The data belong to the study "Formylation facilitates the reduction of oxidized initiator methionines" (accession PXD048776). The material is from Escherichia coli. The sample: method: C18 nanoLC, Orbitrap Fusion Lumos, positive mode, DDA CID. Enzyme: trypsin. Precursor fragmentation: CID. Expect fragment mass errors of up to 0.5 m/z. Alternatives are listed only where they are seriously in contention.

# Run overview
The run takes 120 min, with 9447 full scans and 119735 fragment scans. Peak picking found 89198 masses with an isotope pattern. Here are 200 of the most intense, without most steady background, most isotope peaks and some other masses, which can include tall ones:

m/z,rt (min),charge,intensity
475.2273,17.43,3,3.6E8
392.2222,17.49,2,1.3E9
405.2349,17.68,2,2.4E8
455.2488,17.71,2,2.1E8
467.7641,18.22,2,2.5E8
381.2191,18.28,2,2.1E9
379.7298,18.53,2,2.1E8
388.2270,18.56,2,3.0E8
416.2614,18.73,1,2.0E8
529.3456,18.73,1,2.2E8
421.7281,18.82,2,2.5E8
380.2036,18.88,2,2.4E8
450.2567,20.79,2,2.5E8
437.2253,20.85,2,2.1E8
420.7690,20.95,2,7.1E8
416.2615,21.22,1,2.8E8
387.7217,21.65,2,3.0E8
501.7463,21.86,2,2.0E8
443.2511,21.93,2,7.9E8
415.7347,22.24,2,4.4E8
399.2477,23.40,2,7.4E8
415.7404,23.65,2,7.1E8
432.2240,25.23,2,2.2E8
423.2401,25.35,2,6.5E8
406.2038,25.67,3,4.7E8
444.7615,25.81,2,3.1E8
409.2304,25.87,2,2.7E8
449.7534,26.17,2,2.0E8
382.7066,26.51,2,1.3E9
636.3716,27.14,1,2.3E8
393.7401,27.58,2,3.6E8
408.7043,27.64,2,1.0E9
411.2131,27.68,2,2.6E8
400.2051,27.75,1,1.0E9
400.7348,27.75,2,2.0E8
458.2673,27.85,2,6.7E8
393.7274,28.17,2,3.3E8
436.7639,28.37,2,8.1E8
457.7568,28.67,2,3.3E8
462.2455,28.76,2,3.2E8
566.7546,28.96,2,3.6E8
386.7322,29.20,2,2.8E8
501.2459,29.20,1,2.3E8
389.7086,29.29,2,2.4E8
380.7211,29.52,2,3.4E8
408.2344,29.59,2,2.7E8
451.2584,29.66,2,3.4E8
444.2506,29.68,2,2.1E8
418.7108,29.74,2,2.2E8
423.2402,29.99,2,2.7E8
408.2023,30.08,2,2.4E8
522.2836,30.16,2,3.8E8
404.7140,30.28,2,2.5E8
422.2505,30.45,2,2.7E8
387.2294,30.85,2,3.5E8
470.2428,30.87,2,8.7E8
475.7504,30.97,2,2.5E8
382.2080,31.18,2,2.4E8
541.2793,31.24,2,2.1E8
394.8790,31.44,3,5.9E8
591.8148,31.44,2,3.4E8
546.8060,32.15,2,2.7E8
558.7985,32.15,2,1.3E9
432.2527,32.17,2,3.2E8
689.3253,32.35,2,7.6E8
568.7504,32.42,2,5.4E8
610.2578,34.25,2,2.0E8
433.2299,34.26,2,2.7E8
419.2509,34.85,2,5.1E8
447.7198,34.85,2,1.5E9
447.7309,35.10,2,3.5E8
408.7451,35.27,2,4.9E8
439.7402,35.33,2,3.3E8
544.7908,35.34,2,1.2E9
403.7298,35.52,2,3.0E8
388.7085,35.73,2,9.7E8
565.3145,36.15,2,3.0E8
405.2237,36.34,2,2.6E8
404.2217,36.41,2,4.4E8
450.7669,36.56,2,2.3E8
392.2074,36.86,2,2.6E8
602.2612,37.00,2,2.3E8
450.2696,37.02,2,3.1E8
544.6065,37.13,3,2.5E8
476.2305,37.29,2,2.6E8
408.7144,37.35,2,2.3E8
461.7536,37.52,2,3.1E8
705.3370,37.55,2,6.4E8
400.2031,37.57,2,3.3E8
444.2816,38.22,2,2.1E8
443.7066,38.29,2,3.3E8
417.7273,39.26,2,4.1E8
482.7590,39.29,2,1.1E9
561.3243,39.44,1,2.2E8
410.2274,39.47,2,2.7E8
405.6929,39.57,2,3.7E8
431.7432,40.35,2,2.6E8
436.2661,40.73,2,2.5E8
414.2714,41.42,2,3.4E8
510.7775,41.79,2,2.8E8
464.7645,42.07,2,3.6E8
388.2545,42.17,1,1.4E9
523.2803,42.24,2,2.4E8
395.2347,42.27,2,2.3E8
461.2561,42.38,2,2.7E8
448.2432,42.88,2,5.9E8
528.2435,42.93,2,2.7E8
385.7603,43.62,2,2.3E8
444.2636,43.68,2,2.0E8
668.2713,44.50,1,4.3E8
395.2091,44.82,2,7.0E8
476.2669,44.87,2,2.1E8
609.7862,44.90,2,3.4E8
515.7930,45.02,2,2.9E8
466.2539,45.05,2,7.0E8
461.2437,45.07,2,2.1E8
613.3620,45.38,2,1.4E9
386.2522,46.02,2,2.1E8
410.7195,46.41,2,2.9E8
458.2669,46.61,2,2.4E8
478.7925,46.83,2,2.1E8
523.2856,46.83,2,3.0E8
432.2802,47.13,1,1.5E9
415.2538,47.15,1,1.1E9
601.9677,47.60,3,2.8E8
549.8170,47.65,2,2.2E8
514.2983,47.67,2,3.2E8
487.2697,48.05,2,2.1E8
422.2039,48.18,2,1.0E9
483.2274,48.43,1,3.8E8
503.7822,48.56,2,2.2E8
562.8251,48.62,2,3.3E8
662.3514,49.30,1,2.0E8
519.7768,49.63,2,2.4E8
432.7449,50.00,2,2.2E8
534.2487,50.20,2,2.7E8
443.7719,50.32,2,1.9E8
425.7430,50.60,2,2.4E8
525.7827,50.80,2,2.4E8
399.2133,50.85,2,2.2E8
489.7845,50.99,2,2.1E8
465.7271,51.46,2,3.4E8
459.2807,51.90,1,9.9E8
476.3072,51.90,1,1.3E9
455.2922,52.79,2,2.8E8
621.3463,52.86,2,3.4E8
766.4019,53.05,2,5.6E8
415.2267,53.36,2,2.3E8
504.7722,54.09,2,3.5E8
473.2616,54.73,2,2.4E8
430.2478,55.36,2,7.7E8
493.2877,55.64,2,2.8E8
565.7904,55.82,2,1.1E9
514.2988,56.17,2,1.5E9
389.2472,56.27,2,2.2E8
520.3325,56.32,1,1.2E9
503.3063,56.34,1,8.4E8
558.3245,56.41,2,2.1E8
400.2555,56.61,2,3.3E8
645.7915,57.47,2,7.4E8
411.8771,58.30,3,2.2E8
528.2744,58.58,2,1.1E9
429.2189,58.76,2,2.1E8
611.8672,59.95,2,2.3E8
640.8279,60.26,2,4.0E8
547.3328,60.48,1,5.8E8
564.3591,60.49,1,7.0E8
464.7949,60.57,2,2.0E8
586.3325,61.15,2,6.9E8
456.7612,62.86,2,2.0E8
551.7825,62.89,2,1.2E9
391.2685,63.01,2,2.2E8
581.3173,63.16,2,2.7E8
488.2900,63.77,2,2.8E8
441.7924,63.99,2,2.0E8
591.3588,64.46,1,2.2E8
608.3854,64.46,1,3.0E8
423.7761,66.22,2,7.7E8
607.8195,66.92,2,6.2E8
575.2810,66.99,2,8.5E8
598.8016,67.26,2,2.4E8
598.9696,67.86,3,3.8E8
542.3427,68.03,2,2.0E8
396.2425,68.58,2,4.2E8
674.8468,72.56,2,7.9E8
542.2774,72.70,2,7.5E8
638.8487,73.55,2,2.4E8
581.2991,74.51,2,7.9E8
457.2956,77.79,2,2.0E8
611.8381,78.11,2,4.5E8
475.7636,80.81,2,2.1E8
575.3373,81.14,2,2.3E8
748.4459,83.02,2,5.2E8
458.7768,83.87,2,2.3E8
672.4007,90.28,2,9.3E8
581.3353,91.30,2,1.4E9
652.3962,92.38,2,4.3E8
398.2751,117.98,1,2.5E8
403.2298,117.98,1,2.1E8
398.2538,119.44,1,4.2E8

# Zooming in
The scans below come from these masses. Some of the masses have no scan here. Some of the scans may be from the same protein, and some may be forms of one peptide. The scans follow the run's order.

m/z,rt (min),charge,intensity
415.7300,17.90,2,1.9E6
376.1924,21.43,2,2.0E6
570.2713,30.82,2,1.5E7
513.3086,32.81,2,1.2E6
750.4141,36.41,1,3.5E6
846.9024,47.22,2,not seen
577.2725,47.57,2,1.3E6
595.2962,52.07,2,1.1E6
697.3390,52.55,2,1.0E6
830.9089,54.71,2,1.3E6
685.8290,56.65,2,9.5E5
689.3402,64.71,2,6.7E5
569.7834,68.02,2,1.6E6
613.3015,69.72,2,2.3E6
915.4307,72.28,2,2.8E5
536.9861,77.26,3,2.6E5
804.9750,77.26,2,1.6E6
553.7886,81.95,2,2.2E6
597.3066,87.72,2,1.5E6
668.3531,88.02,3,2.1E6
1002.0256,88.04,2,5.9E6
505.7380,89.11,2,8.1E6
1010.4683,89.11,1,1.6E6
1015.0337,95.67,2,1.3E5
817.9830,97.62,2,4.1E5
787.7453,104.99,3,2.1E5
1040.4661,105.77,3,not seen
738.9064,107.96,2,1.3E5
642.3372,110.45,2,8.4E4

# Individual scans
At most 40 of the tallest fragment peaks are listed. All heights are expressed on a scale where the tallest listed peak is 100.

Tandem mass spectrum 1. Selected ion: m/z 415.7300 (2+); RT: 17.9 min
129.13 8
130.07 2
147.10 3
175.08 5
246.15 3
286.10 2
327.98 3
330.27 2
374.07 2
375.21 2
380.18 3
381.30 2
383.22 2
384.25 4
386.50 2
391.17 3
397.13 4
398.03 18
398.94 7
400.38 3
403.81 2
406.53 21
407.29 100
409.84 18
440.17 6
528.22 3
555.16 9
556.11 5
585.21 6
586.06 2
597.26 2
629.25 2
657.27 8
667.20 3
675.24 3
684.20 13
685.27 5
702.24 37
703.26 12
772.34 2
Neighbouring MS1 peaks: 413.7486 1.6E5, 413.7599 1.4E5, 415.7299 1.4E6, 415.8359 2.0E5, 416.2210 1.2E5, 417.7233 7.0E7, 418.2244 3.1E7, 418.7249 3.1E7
Proposed peptide: KFDGHVK
ID confidence: very strong, 99%
Ions assigned: 147.10 (y1 +K); 246.15 (y2 +V); 383.22 (y3 +H); 440.17 (y4 +G); 555.16 (y5 +D); 702.24 (y6 +F); 391.17 (b3 +KFD); 585.21 (b5 +GH); 684.20 (b6 +V); 129.13 (y1-H2O); 374.07 (b3-NH3); 667.20 (b6-NH3); 406.53 (precursor-H2O^2+); 586.06 (b5 isotope); 703.26 (y6 isotope)

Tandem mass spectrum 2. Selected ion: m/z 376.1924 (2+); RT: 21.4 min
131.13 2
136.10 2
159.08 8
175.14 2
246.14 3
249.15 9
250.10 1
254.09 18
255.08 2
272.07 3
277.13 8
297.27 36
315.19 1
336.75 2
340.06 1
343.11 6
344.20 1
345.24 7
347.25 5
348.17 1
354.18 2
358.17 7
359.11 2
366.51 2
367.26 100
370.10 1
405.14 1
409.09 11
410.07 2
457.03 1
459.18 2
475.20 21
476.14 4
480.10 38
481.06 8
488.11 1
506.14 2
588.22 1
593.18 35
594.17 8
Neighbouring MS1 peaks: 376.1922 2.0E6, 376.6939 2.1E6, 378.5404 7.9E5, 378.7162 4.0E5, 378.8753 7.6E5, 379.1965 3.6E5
Proposed peptide: GTLAM[+31.9898]AR
ID confidence: strong, 90%
Ions assigned: 246.14 (y2 +AR); 409.09 (y3 +M[+31.9898]); 480.10 (y4 +A); 593.18 (y5 +L); 297.27 (y5^2+); 159.08 (b2 +GT); 272.07 (b3 +L); 343.11 (b4 +A); 506.14 (b5 +M[+31.9898]); 254.09 (b3-H2O); 131.13 (a2); 367.26 (precursor-H2O^2+); 410.07 (y3 isotope); 481.06 (y4 isotope); 594.17 (y5 isotope)

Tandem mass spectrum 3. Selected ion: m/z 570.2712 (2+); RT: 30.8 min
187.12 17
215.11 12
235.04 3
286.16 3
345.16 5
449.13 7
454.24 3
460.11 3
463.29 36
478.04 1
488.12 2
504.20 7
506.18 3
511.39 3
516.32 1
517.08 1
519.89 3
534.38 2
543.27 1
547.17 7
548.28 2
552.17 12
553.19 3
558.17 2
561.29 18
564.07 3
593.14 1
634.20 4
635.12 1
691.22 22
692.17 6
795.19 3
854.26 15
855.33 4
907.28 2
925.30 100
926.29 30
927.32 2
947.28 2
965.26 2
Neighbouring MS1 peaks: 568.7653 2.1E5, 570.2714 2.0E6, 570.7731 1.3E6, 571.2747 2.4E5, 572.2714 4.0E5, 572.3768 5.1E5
Proposed peptide: TIAM[+31.9898]GSSDGLR
ID confidence: strong, 90%
Ions assigned: 345.16 (y3 +GLR); 460.11 (y4 +D); 547.17 (y5 +S); 634.20 (y6 +S); 691.22 (y7 +G); 854.26 (y8 +M[+31.9898]); 925.30 (y9 +A); 463.29 (y9^2+); 519.89 (y10^2+ +I); 215.11 (b2 +TI); 286.16 (b3 +A); 449.13 (b4 +M[+31.9898]); 506.18 (b5 +G); 593.14 (b6 +S); 795.19 (b8 +SD); 907.28 (y9-H2O); 454.24 (y9-H2O^2+); 488.12 (b5-H2O); 947.28 (b10-H2O); 187.12 (a2); 561.29 (precursor-H2O^2+); 548.28 (y5 isotope); 635.12 (y6 isotope); 692.17 (y7 isotope); 855.33 (y8 isotope); 926.29 (y9 isotope)

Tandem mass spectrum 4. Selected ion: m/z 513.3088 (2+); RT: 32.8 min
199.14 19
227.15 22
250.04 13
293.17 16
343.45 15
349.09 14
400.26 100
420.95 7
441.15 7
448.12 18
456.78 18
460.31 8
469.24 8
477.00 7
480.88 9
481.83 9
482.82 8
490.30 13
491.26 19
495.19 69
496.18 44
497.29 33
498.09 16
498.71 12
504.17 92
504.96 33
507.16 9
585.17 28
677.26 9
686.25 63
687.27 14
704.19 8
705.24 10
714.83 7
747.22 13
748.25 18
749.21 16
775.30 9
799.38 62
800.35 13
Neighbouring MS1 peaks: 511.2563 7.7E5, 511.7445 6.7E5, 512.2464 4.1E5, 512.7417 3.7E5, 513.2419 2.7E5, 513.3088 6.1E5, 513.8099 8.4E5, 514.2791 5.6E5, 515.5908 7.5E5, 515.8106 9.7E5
Proposed peptide: LIITHVSSR
ID confidence: very strong, 99%
Ions assigned: 349.09 (y3 +SSR); 448.12 (y4 +V); 585.17 (y5 +H); 293.17 (y5^2+); 686.25 (y6 +T); 799.38 (y7 +I); 400.26 (y7^2+); 456.78 (y8^2+ +I); 227.15 (b2 +LI); 441.15 (b4 +IT); 677.26 (b6 +HV); 199.14 (a2); 504.17 (precursor-H2O^2+); 687.27 (y6 isotope); 800.35 (y7 isotope)

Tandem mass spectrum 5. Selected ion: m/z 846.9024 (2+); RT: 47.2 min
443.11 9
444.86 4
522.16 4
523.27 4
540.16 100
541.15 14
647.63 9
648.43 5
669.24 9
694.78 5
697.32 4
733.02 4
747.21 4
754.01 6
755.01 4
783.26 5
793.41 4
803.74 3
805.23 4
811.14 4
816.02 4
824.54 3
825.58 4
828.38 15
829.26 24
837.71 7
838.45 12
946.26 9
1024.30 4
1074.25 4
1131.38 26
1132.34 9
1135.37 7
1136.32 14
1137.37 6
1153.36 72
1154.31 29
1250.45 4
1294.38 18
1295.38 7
Proposed peptide: VSLVYGQM[+31.9898]NEPPGNR
ID confidence: strong, 90%
Ions assigned: 443.11 (y4); 540.16 (y5 +P); 669.24 (y6 +E); 783.26 (y7 +N); 946.26 (y8 +M[+31.9898]); 1074.25 (y9 +Q); 1131.38 (y10 +G); 1294.38 (y11 +Y); 647.63 (y11^2+); 697.32 (y12^2+ +V); 747.21 (b7); 1024.30 (b9 +M[+31.9898]N); 1153.36 (b10 +E); 1250.45 (b11 +P); 522.16 (y5-H2O); 1135.37 (b10-H2O); 1136.32 (b10-NH3); 837.71 (precursor-H2O^2+); 541.15 (y5 isotope); 1132.34 (y10 isotope); 1137.37 (b10-NH3 isotope); 1154.31 (b10 isotope); 1295.38 (y11 isotope)

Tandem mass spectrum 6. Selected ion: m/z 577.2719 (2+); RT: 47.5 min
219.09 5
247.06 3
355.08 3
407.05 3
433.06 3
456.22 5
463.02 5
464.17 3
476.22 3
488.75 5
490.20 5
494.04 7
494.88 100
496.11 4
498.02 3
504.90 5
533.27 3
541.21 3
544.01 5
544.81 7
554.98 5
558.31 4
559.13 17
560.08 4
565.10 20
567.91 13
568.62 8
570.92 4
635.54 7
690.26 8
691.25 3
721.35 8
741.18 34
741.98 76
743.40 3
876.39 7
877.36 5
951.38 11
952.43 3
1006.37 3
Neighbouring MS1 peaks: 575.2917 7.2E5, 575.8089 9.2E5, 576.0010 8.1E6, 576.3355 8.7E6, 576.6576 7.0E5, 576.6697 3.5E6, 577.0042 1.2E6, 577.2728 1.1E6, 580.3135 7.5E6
Proposed peptide: M[+15.9949]EWSLTQNK selected as M+1
ID confidence: strong, 95%
Ions assigned: 490.20 (y4); 690.26 (y6 +SL); 876.39 (y7 +W); 463.02 (b3 +M[+15.9949]EW); 1006.37 (b8); 567.91 (precursor-H2O^2+); 568.62 (precursor-NH3^2+); 691.25 (y6 isotope); 877.36 (y7 isotope)

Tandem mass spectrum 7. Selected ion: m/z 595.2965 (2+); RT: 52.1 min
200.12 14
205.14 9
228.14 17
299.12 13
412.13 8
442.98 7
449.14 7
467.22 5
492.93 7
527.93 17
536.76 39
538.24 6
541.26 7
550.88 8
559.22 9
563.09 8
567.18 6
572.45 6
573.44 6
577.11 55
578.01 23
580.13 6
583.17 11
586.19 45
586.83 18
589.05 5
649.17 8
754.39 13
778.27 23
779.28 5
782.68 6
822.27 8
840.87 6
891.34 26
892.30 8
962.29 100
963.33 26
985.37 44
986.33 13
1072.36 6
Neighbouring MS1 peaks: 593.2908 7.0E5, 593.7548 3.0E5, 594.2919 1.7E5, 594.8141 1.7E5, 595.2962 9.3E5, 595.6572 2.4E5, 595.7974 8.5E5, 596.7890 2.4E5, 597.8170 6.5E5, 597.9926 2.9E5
Proposed peptide: NIAIEHSGYSV
ID confidence: very strong, 99%
Ions assigned: 205.14 (y2 +SV); 649.17 (y6); 778.27 (y7 +E); 891.34 (y8 +I); 962.29 (y9 +A); 538.24 (y10^2+ +I); 228.14 (b2 +NI); 299.12 (b3 +A); 412.13 (b4 +I); 541.26 (b5 +E); 822.27 (b8 +HSG); 985.37 (b9 +Y); 1072.36 (b10 +S); 536.76 (b10^2+); 200.12 (a2); 586.19 (precursor-H2O^2+); 779.28 (y7 isotope); 892.30 (y8 isotope); 963.33 (y9 isotope); 986.33 (b9 isotope)

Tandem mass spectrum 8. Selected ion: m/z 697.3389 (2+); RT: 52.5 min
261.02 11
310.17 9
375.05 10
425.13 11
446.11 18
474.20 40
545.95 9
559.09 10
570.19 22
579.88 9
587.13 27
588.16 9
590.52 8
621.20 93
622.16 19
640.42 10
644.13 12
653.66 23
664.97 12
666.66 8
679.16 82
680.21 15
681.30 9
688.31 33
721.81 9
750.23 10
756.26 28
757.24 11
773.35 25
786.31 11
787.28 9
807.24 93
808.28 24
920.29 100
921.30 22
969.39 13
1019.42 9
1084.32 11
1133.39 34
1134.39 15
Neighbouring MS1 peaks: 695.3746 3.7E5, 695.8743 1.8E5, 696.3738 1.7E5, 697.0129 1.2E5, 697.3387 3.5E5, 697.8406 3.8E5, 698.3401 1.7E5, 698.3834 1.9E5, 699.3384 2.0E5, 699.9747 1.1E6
Proposed peptide: IM[+15.9949]NVLGEPVDM[+31.9898]K
ID confidence: strong, 90%
Ions assigned: 310.17 (y2 +M[+31.9898]K); 425.13 (y3 +D); 621.20 (y5 +PV); 750.23 (y6 +E); 807.24 (y7 +G); 920.29 (y8 +L); 1019.42 (y9 +V); 1133.39 (y10 +N); 261.02 (b2 +IM[+15.9949]); 375.05 (b3 +N); 474.20 (b4 +V); 587.13 (b5 +L); 644.13 (b6 +G); 773.35 (b7 +E); 969.39 (b9 +PV); 1084.32 (b10 +D); 570.19 (b5-NH3); 756.26 (b7-NH3); 446.11 (a4); 559.09 (a5); 688.31 (precursor-H2O^2+); 588.16 (b5 isotope); 622.16 (y5 isotope); 757.24 (b7-NH3 isotope); 808.28 (y7 isotope); 921.30 (y8 isotope); 1134.39 (y10 isotope)

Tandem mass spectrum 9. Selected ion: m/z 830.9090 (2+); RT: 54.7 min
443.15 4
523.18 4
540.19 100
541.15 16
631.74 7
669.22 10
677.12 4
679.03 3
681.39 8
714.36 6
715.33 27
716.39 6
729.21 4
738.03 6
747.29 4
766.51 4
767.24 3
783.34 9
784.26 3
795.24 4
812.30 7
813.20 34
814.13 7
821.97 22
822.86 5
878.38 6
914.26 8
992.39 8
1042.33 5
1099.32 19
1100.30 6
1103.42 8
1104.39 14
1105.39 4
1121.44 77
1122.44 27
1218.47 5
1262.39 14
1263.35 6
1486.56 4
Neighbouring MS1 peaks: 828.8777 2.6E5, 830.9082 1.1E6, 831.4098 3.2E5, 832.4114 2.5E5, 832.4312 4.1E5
Compared with scan 5, this peptide measures about 31.99 Da lighter. The peaks in common include scan 5's b7, y4, y5, y6 and y7. Moved by the same mass: scan 5's b9 to 992.39, b10 to 1121.44, b11 to 1218.47, y8 to 914.26, y9 to 1042.33.
Proposed peptide: VSLVYGQMNEPPGNR
ID confidence: very strong, 99%
Ions assigned: 443.15 (y4); 540.19 (y5 +P); 669.22 (y6 +E); 783.34 (y7 +N); 914.26 (y8 +M); 1042.33 (y9 +Q); 1099.32 (y10 +G); 1262.39 (y11 +Y); 631.74 (y11^2+); 681.39 (y12^2+ +V); 747.29 (b7); 878.38 (b8 +M); 992.39 (b9 +N); 1121.44 (b10 +E); 1218.47 (b11 +P); 1486.56 (b14 +PGN); 523.18 (y5-NH3); 1103.42 (b10-H2O); 1104.39 (b10-NH3); 821.97 (precursor-H2O^2+); 541.15 (y5 isotope); 784.26 (y7 isotope); 1100.30 (y10 isotope); 1105.39 (b10-NH3 isotope); 1122.44 (b10 isotope); 1263.35 (y11 isotope)

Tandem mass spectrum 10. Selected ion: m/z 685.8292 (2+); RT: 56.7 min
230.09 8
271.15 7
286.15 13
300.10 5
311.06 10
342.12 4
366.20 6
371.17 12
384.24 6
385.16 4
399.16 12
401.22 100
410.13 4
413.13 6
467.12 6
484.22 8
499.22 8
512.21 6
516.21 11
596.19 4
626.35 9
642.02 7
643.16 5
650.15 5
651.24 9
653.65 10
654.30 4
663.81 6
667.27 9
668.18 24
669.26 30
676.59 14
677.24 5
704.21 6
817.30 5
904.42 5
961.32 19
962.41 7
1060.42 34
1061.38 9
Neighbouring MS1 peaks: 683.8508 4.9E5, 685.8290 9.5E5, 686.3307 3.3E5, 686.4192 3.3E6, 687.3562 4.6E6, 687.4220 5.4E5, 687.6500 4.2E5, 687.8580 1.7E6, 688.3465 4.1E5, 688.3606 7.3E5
Proposed peptide: YM[+15.9949]VGSIEEAVEK
ID confidence: strong, 85%
Ions assigned: 704.21 (y6); 817.30 (y7 +I); 904.42 (y8 +S); 961.32 (y9 +G); 1060.42 (y10 +V); 311.06 (b2 +YM[+15.9949]); 410.13 (b3 +V); 467.12 (b4 +G); 667.27 (b6 +SI); 676.59 (precursor-H2O^2+); 962.41 (y9 isotope); 1061.38 (y10 isotope)

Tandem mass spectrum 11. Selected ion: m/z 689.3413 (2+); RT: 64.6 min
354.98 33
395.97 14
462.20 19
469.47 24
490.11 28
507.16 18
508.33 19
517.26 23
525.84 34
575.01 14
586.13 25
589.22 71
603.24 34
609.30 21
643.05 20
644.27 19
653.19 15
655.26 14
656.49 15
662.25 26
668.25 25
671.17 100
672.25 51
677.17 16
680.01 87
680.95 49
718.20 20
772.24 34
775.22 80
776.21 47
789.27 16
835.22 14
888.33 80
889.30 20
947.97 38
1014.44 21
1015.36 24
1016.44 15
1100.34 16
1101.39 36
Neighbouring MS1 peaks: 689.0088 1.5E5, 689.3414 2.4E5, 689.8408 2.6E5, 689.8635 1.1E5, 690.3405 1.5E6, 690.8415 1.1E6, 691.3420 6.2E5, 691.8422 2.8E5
Proposed peptide: IM[+31.9898]NVLGEPVDMK
ID confidence: strong, 90%
Ions assigned: 589.22 (y5); 718.20 (y6 +E); 775.22 (y7 +G); 888.33 (y8 +L); 1101.39 (y10 +NV); 490.11 (b4); 603.24 (b5 +L); 789.27 (b7 +GE); 1100.34 (b10 +PVD); 586.13 (b5-NH3); 772.24 (b7-NH3); 462.20 (a4); 680.01 (precursor-H2O^2+); 776.21 (y7 isotope); 889.30 (y8 isotope)

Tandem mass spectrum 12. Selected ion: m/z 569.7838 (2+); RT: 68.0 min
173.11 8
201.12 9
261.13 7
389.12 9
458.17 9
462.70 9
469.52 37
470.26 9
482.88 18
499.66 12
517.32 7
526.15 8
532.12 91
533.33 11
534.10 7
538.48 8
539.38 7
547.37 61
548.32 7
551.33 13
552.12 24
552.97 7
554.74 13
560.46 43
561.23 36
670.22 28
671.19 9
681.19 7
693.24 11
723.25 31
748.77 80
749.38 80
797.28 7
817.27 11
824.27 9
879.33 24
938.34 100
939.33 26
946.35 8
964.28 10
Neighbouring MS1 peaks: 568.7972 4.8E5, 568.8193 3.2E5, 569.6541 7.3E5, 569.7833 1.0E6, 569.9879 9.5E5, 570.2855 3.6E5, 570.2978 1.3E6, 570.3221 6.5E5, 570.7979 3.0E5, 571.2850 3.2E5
Proposed peptide: TVNMM[+31.9898]ELIR
ID confidence: moderate, 75%
Competing matches: TVNM[+31.9898]MELIR [very weak, 15%]
Same sequence; the site is what is uncertain.
Ions assigned, assuming the first: 693.24 (y5); 824.27 (y6 +M); 938.34 (y7 +N); 469.52 (y7^2+); 201.12 (b2 +TV); 964.28 (b8); 946.35 (b8-H2O); 173.11 (a2); 560.46 (precursor-H2O^2+); 939.33 (y7 isotope)

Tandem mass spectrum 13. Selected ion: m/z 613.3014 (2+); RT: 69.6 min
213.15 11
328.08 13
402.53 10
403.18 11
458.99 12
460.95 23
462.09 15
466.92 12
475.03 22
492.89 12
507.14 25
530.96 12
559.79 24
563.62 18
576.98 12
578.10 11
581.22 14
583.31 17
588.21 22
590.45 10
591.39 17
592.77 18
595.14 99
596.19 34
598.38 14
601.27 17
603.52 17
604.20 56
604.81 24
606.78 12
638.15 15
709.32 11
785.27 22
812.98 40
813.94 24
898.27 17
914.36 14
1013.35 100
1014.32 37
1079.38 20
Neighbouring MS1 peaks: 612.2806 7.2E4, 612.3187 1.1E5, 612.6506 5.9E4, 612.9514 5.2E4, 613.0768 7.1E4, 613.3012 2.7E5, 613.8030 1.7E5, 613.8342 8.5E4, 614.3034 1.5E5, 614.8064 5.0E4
Proposed peptide: VIDLM[+31.9898]C[+57.0215]PFAK
ID confidence: strong, 90%
Ions assigned: 785.27 (y6); 898.27 (y7 +L); 1013.35 (y8 +D); 507.14 (y8^2+); 563.62 (y9^2+ +I); 213.15 (b2 +VI); 328.08 (b3 +D); 1079.38 (b9); 1014.32 (y8 isotope)

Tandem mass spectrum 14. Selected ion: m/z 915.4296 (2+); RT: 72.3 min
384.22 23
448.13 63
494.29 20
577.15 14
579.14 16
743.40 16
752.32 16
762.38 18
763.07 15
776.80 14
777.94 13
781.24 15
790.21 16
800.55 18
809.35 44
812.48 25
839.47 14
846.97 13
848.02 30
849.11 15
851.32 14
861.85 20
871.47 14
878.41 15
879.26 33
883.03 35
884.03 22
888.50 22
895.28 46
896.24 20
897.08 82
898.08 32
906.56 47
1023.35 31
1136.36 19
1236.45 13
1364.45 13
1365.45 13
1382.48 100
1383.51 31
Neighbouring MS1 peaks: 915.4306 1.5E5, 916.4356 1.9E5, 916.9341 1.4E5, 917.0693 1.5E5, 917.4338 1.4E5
Proposed peptide: VINGFM[+31.9898]IQGGGFEP[+15.9949]GMK
ID confidence: weak, 50%
Competing matches: VINGFM[+31.9898]IQGGGFEPGM[+15.9949]K [weak, 40%]
Same sequence; the site is what is uncertain.
Ions assigned, assuming the first: 448.13 (y4); 577.15 (y5 +E); 781.24 (y7 +GF); 895.28 (y9 +GG); 1023.35 (y10 +Q); 1136.36 (y11 +I); 752.32 (y14^2+ +GFM[+31.9898]); 809.35 (y15^2+ +N); 384.22 (b4); 1382.48 (b13); 743.40 (y14-H2O^2+); 790.21 (b7-NH3); 1236.45 (b12-NH3); 1364.45 (b13-H2O); 906.56 (precursor-H2O^2+); 896.24 (y9 isotope); 1365.45 (b13-H2O isotope); 1383.51 (b13 isotope)

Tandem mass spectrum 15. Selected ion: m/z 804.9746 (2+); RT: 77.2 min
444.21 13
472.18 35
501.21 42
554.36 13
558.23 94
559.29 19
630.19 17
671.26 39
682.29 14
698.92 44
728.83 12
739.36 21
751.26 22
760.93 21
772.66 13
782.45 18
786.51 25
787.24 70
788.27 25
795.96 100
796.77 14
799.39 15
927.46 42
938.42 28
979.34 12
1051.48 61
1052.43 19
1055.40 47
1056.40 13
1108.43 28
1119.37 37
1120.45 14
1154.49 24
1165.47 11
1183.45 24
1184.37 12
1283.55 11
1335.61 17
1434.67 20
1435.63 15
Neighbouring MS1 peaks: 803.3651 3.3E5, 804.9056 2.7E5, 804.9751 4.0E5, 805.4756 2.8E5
Proposed peptide: LVLEVQQQLGGGIVR
ID confidence: very strong, 99%
Ions assigned: 444.21 (y4); 501.21 (y5 +G); 558.23 (y6 +G); 671.26 (y7 +L); 799.39 (y8 +Q); 927.46 (y9 +Q); 1055.40 (y10 +Q); 1154.49 (y11 +V); 1283.55 (y12 +E); 698.92 (y13^2+ +L); 554.36 (b5); 682.29 (b6 +Q); 938.42 (b8 +QQ); 1051.48 (b9 +L); 1108.43 (b10 +G); 1165.47 (b11 +G); 1335.61 (b13 +GI); 1434.67 (b14 +V); 739.36 (y14-H2O^2+); 795.96 (precursor-H2O^2+); 559.29 (y6 isotope); 1052.43 (b9 isotope); 1056.40 (y10 isotope); 1435.63 (b14 isotope)

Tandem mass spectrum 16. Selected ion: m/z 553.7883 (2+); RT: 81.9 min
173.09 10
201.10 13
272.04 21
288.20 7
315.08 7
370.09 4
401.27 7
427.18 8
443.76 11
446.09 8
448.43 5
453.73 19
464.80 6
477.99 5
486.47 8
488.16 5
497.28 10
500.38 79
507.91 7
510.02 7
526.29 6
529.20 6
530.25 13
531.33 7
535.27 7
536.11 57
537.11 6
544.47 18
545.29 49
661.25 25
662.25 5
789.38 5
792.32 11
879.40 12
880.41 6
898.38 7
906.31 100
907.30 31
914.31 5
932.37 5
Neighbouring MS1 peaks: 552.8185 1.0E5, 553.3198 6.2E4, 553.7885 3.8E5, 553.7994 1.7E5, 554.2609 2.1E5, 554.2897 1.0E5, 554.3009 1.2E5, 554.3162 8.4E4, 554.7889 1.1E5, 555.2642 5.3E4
Proposed peptide: TVNMMELIR
ID confidence: very strong, 99%
Ions assigned: 288.20 (y2 +IR); 401.27 (y3 +L); 530.25 (y4 +E); 661.25 (y5 +M); 792.32 (y6 +M); 906.31 (y7 +N); 453.73 (y7^2+); 201.10 (b2 +TV); 315.08 (b3 +N); 446.09 (b4 +M); 932.37 (b8); 914.31 (b8-H2O); 173.09 (a2); 544.47 (precursor-H2O^2+); 662.25 (y5 isotope); 907.30 (y7 isotope)

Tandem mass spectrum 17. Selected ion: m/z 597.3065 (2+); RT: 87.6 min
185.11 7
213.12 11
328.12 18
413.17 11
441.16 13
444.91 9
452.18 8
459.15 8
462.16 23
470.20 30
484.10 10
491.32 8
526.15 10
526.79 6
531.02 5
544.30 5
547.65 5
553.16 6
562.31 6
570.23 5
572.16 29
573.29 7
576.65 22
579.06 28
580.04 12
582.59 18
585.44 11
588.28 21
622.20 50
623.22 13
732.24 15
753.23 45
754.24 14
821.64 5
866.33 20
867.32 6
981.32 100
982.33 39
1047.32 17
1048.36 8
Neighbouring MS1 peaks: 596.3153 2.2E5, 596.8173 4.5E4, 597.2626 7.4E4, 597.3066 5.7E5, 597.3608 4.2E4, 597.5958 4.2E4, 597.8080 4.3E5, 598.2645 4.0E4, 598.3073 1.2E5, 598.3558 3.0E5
Against scan 13, the neutral mass is about 31.99 Da lighter. Recurring here: scan 13's b2 and b3. Moved by the same mass, divided by the ion's charge: that scan's b9 to 1047.32, y6 to 753.23, y7 to 866.33, y8 to 981.32, y8^2+ to 491.32.
Proposed peptide: VIDLMC[+57.0215]PFAK
ID confidence: very strong, 99%
Ions assigned: 462.16 (y4); 622.20 (y5 +C[+57.0215]); 753.23 (y6 +M); 866.33 (y7 +L); 981.32 (y8 +D); 491.32 (y8^2+); 547.65 (y9^2+ +I); 213.12 (b2 +VI); 328.12 (b3 +D); 441.16 (b4 +L); 572.16 (b5 +M); 732.24 (b6 +C[+57.0215]); 1047.32 (b9 +PFA); 185.11 (a2); 413.17 (a4); 544.30 (a5); 588.28 (precursor-H2O^2+); 573.29 (b5 isotope); 623.22 (y5 isotope); 754.24 (y6 isotope); 867.32 (y7 isotope); 982.33 (y8 isotope); 1048.36 (b9 isotope)

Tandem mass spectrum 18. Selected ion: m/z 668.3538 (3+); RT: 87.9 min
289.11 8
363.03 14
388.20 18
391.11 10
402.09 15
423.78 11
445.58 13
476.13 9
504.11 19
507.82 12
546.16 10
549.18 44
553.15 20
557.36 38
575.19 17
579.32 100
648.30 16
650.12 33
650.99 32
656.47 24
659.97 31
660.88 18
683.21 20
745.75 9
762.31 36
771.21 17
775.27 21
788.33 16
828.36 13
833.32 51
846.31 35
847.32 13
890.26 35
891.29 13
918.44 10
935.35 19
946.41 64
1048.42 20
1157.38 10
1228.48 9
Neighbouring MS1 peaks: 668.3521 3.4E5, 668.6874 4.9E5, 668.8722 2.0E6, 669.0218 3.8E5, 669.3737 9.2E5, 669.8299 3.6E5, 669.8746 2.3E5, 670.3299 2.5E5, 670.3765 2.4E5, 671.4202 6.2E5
Proposed peptide: QIASLGIYPAVDPLDSTSR
ID confidence: strong, 90%
Ions assigned: 363.03 (y3 +TSR); 775.27 (y7); 388.20 (y7^2+); 890.26 (y8 +D); 445.58 (y8^2+); 1157.38 (y11 +PAV); 579.32 (y11^2+); 745.75 (y14^2+ +GIY); 683.21 (b7); 846.31 (b8 +Y); 423.78 (b8^2+); 507.82 (b10^2+ +PA); 557.36 (b11^2+ +V); 1228.48 (b12 +D); 553.15 (b6-NH3); 828.36 (b8-H2O); 847.32 (b8 isotope); 891.29 (y8 isotope)

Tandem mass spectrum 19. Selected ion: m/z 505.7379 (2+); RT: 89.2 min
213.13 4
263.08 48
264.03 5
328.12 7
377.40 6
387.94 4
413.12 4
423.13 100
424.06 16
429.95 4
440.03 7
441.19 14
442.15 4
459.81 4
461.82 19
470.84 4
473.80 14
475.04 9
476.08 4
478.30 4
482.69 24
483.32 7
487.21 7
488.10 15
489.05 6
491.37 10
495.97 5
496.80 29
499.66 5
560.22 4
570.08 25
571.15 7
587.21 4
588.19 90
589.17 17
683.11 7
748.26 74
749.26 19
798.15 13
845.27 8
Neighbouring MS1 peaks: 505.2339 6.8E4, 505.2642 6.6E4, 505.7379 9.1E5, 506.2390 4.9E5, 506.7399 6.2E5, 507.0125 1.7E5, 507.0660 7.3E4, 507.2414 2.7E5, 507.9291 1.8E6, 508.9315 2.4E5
Relative to scan 17, the neutral mass is about 183.14 Da lighter. Recurring here: scan 17's b2, b3 and b4. Shifted by that mass: scan 17's y6 to 570.08 (y4 here), y7 to 683.11 (y5 here), y8 to 798.15 (y6 here).
Proposed peptide: VIDLM[+15.9949]C[+57.0215]PF
ID confidence: very strong, 99%
Ions assigned: 263.08 (y2 +PF); 423.13 (y3 +C[+57.0215]); 570.08 (y4 +M[+15.9949]); 683.11 (y5 +L); 798.15 (y6 +D); 213.13 (b2 +VI); 328.12 (b3 +D); 441.19 (b4 +L); 588.19 (b5 +M[+15.9949]); 748.26 (b6 +C[+57.0215]); 845.27 (b7 +P); 560.22 (a5); 496.80 (precursor-H2O^2+); 424.06 (y3 isotope); 442.15 (b4 isotope); 571.15 (y4 isotope); 589.17 (b5 isotope); 749.26 (b6 isotope)

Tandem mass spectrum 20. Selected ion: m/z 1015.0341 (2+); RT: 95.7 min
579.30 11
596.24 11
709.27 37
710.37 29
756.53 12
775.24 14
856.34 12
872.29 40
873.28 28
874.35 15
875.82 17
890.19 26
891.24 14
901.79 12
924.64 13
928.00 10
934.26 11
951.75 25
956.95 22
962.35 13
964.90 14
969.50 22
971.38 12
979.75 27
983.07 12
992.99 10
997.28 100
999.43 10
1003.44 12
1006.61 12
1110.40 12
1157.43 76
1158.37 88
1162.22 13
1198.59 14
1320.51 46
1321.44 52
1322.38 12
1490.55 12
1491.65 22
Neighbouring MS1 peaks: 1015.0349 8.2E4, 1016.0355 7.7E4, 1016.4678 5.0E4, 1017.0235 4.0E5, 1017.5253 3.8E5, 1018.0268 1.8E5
Proposed peptide: [+26.0157]-QIASLGIYPAVDPLDSTSR
ID confidence: weak, 40%
Ions assigned: 775.24 (y7); 890.19 (y8 +D); 1157.43 (y11 +PAV); 1320.51 (y12 +Y); 1490.55 (y14 +GI); 596.24 (b6); 709.27 (b7 +I); 872.29 (b8 +Y); 969.50 (b9 +P); 971.38 (y9-H2O); 579.30 (y11^2+ or b6-NH3); 891.24 (y8 isotope)

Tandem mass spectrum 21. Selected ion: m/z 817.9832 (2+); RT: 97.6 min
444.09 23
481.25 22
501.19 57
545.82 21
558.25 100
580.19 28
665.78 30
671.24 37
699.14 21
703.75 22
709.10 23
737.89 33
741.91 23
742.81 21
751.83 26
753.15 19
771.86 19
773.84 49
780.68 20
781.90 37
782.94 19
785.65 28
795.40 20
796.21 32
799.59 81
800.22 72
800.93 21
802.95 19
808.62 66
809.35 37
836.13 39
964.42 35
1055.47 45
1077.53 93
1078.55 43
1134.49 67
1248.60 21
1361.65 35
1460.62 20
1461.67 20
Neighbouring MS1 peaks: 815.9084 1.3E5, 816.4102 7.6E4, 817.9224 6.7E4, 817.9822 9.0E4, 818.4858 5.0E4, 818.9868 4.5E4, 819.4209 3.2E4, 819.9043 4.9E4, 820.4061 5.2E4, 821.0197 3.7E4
Relative to scan 15, this peptide measures about 26.02 Da heavier. The peaks in common include that scan's y4, y5, y6, y7 and y10. Moved by the same mass: scan 15's b5 to 580.19, b8 to 964.42, b9 to 1077.53, b10 to 1134.49, b13 to 1361.65.
Proposed peptide: [+26.0157]-LVLEVQQQLGGGIVR
ID confidence: strong, 90%
Ions assigned: 444.09 (y4); 501.19 (y5 +G); 558.25 (y6 +G); 671.24 (y7 +L); 1055.47 (y10 +QQQ); 481.25 (b4); 580.19 (b5 +V); 964.42 (b8 +QQQ); 1077.53 (b9 +L); 1134.49 (b10 +G); 1248.60 (b12 +GG); 1361.65 (b13 +I); 1460.62 (b14 +V); 808.62 (precursor-H2O^2+); 1078.55 (b9 isotope); 1461.67 (b14 isotope)

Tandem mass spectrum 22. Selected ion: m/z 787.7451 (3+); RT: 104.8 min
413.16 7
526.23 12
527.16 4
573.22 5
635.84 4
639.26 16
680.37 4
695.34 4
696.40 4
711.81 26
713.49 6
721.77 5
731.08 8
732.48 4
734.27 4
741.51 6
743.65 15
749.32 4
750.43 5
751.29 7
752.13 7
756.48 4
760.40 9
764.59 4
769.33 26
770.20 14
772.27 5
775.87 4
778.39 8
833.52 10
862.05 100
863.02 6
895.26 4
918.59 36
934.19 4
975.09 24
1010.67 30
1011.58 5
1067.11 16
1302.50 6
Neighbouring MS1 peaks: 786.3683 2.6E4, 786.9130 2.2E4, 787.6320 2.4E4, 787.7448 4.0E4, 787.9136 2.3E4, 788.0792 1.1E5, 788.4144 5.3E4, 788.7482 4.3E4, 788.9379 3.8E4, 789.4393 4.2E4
Proposed peptide: DIIAILGM[+31.9898]DELSEEDKLVVAR
ID confidence: weak, 40%
Ions assigned: 573.22 (y10^2+); 833.52 (y14^2+); 862.05 (y15^2+ +G); 918.59 (y16^2+ +L); 975.09 (y17^2+ +I); 1010.67 (y18^2+ +A); 1067.11 (y19^2+ +I); 711.81 (y19^3+); 413.16 (b4); 526.23 (b5 +I); 639.26 (b6 +L); 772.27 (b14-H2O^2+); 527.16 (b5 isotope)

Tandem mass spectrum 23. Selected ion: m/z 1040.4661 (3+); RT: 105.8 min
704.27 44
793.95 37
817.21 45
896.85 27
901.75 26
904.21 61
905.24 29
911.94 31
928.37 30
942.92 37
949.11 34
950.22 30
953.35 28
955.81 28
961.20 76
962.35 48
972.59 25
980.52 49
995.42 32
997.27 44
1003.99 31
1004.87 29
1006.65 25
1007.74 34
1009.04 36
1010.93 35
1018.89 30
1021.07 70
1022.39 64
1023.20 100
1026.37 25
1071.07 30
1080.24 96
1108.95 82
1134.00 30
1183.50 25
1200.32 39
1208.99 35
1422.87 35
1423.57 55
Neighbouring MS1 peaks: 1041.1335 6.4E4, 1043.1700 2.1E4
Proposed peptide: unidentified

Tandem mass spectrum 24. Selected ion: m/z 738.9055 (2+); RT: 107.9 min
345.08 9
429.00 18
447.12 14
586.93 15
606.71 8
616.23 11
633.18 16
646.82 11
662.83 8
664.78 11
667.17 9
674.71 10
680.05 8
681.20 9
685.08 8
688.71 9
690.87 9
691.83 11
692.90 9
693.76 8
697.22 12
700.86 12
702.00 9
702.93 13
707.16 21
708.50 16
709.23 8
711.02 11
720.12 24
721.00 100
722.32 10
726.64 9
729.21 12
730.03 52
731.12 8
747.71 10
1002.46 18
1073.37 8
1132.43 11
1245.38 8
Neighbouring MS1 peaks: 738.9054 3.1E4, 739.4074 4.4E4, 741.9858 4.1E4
Proposed peptide: [+26.0157]-YTLAGTEVSALLGR
ID confidence: very weak, 35%
Ions assigned: 345.08 (y3 +LGR); 616.23 (y6 +SAL); 1002.46 (y10); 1073.37 (y11 +A); 633.18 (b6); 1132.43 (b11); 1245.38 (b12 +L); 697.22 (y7-H2O); 447.12 (a4); 730.03 (precursor-H2O^2+)

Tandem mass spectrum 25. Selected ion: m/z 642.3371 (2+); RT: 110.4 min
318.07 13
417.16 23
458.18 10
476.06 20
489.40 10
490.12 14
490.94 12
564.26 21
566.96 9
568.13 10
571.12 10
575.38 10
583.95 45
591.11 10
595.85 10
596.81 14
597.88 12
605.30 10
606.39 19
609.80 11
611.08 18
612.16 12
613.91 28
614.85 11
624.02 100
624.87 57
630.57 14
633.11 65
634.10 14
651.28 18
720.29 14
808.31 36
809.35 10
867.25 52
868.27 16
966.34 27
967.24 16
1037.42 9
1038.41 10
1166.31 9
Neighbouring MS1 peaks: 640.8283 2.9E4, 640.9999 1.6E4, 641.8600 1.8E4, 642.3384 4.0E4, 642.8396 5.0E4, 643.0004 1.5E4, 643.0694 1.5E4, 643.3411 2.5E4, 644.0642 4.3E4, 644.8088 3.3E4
Proposed peptide: FLSQPFFVAEV
ID confidence: very strong, 99%
Ions assigned: 318.07 (y3 +AEV); 417.16 (y4 +V); 564.26 (y5 +F); 808.31 (y7 +PF); 476.06 (b4); 720.29 (b6 +PF); 867.25 (b7 +F); 966.34 (b8 +V); 1037.42 (b9 +A); 458.18 (b4-H2O); 633.11 (precursor-H2O^2+); 809.35 (y7 isotope); 868.27 (b7 isotope); 967.24 (b8 isotope)

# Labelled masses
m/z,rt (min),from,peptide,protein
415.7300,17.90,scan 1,KFDGHVK,ubiA
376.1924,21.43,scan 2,GTLAM[+31.9898]AR,ppiB (or a close relative)
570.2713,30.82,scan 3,TIAM[+31.9898]GSSDGLR,atpD
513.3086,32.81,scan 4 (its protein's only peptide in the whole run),LIITHVSSR,rbn (rests on one peptide)
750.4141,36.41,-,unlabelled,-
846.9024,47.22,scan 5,VSLVYGQM[+31.9898]NEPPGNR,atpD
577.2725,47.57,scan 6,M[+15.9949]EWSLTQNK selected as M+1,ubiA
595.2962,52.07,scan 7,NIAIEHSGYSV,atpD
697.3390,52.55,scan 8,IM[+15.9949]NVLGEPVDM[+31.9898]K,atpD
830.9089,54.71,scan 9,VSLVYGQMNEPPGNR,atpD
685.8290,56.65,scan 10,YM[+15.9949]VGSIEEAVEK,atpD
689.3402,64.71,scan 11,IM[+31.9898]NVLGEPVDMK,atpD
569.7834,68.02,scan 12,TVNMM[+31.9898]ELIR (site uncertain),atpD
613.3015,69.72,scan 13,VIDLM[+31.9898]C[+57.0215]PFAK,atpD
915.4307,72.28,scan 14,VINGFM[+31.9898]IQGGGFEP[+15.9949]GMK (site uncertain),ppiB
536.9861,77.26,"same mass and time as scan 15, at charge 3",LVLEVQQQLGGGIVR,atpD
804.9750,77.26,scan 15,LVLEVQQQLGGGIVR,atpD
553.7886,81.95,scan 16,TVNMMELIR,atpD
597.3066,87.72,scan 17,VIDLMC[+57.0215]PFAK,atpD
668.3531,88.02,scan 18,QIASLGIYPAVDPLDSTSR,atpD
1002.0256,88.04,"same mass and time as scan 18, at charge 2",QIASLGIYPAVDPLDSTSR,atpD
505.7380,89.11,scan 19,VIDLM[+15.9949]C[+57.0215]PF,atpD
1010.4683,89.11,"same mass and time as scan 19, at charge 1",VIDLM[+15.9949]C[+57.0215]PF,atpD
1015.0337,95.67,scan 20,[+26.0157]-QIASLGIYPAVDPLDSTSR (only a guess),"atpD, if the peptide is right"
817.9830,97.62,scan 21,[+26.0157]-LVLEVQQQLGGGIVR,atpD
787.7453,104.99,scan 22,DIIAILGM[+31.9898]DELSEEDKLVVAR (only a guess),"atpD, if the peptide is right"
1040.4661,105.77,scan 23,unlabelled,-
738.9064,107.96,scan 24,[+26.0157]-YTLAGTEVSALLGR (only a guess),"atpD, if the peptide is right"
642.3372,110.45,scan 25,FLSQPFFVAEV,atpD

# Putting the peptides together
- Scans 1 and 6: 2 peptides of 4-hydroxybenzoate octaprenyltransferase (ubiA, P0AGK3). These scans cover residues 1-9 and 73-79 of its 290 residues.
- Scans 2 and 14: 2 peptides of Peptidyl-prolyl cis-trans isomerase B (ppiB, P23869). These scans cover residues 44-60 and 81-87 of its 164 residues. 1 of the peptides could also come from a close relative.
- Scans 3, 5, 7, 8, 9, 10, 11, 12, 13, 15, 16, 17, 18, 19, 21 and 25: 11 peptides of ATP synthase subunit beta (atpD, P0ABB6). These scans cover residues 39-64, 88-99, 133-142, 157-176, 203-217, 325-343, 400-410 and 445-456 of its 460 residues. Scans 20, 22 and 24 may belong here too.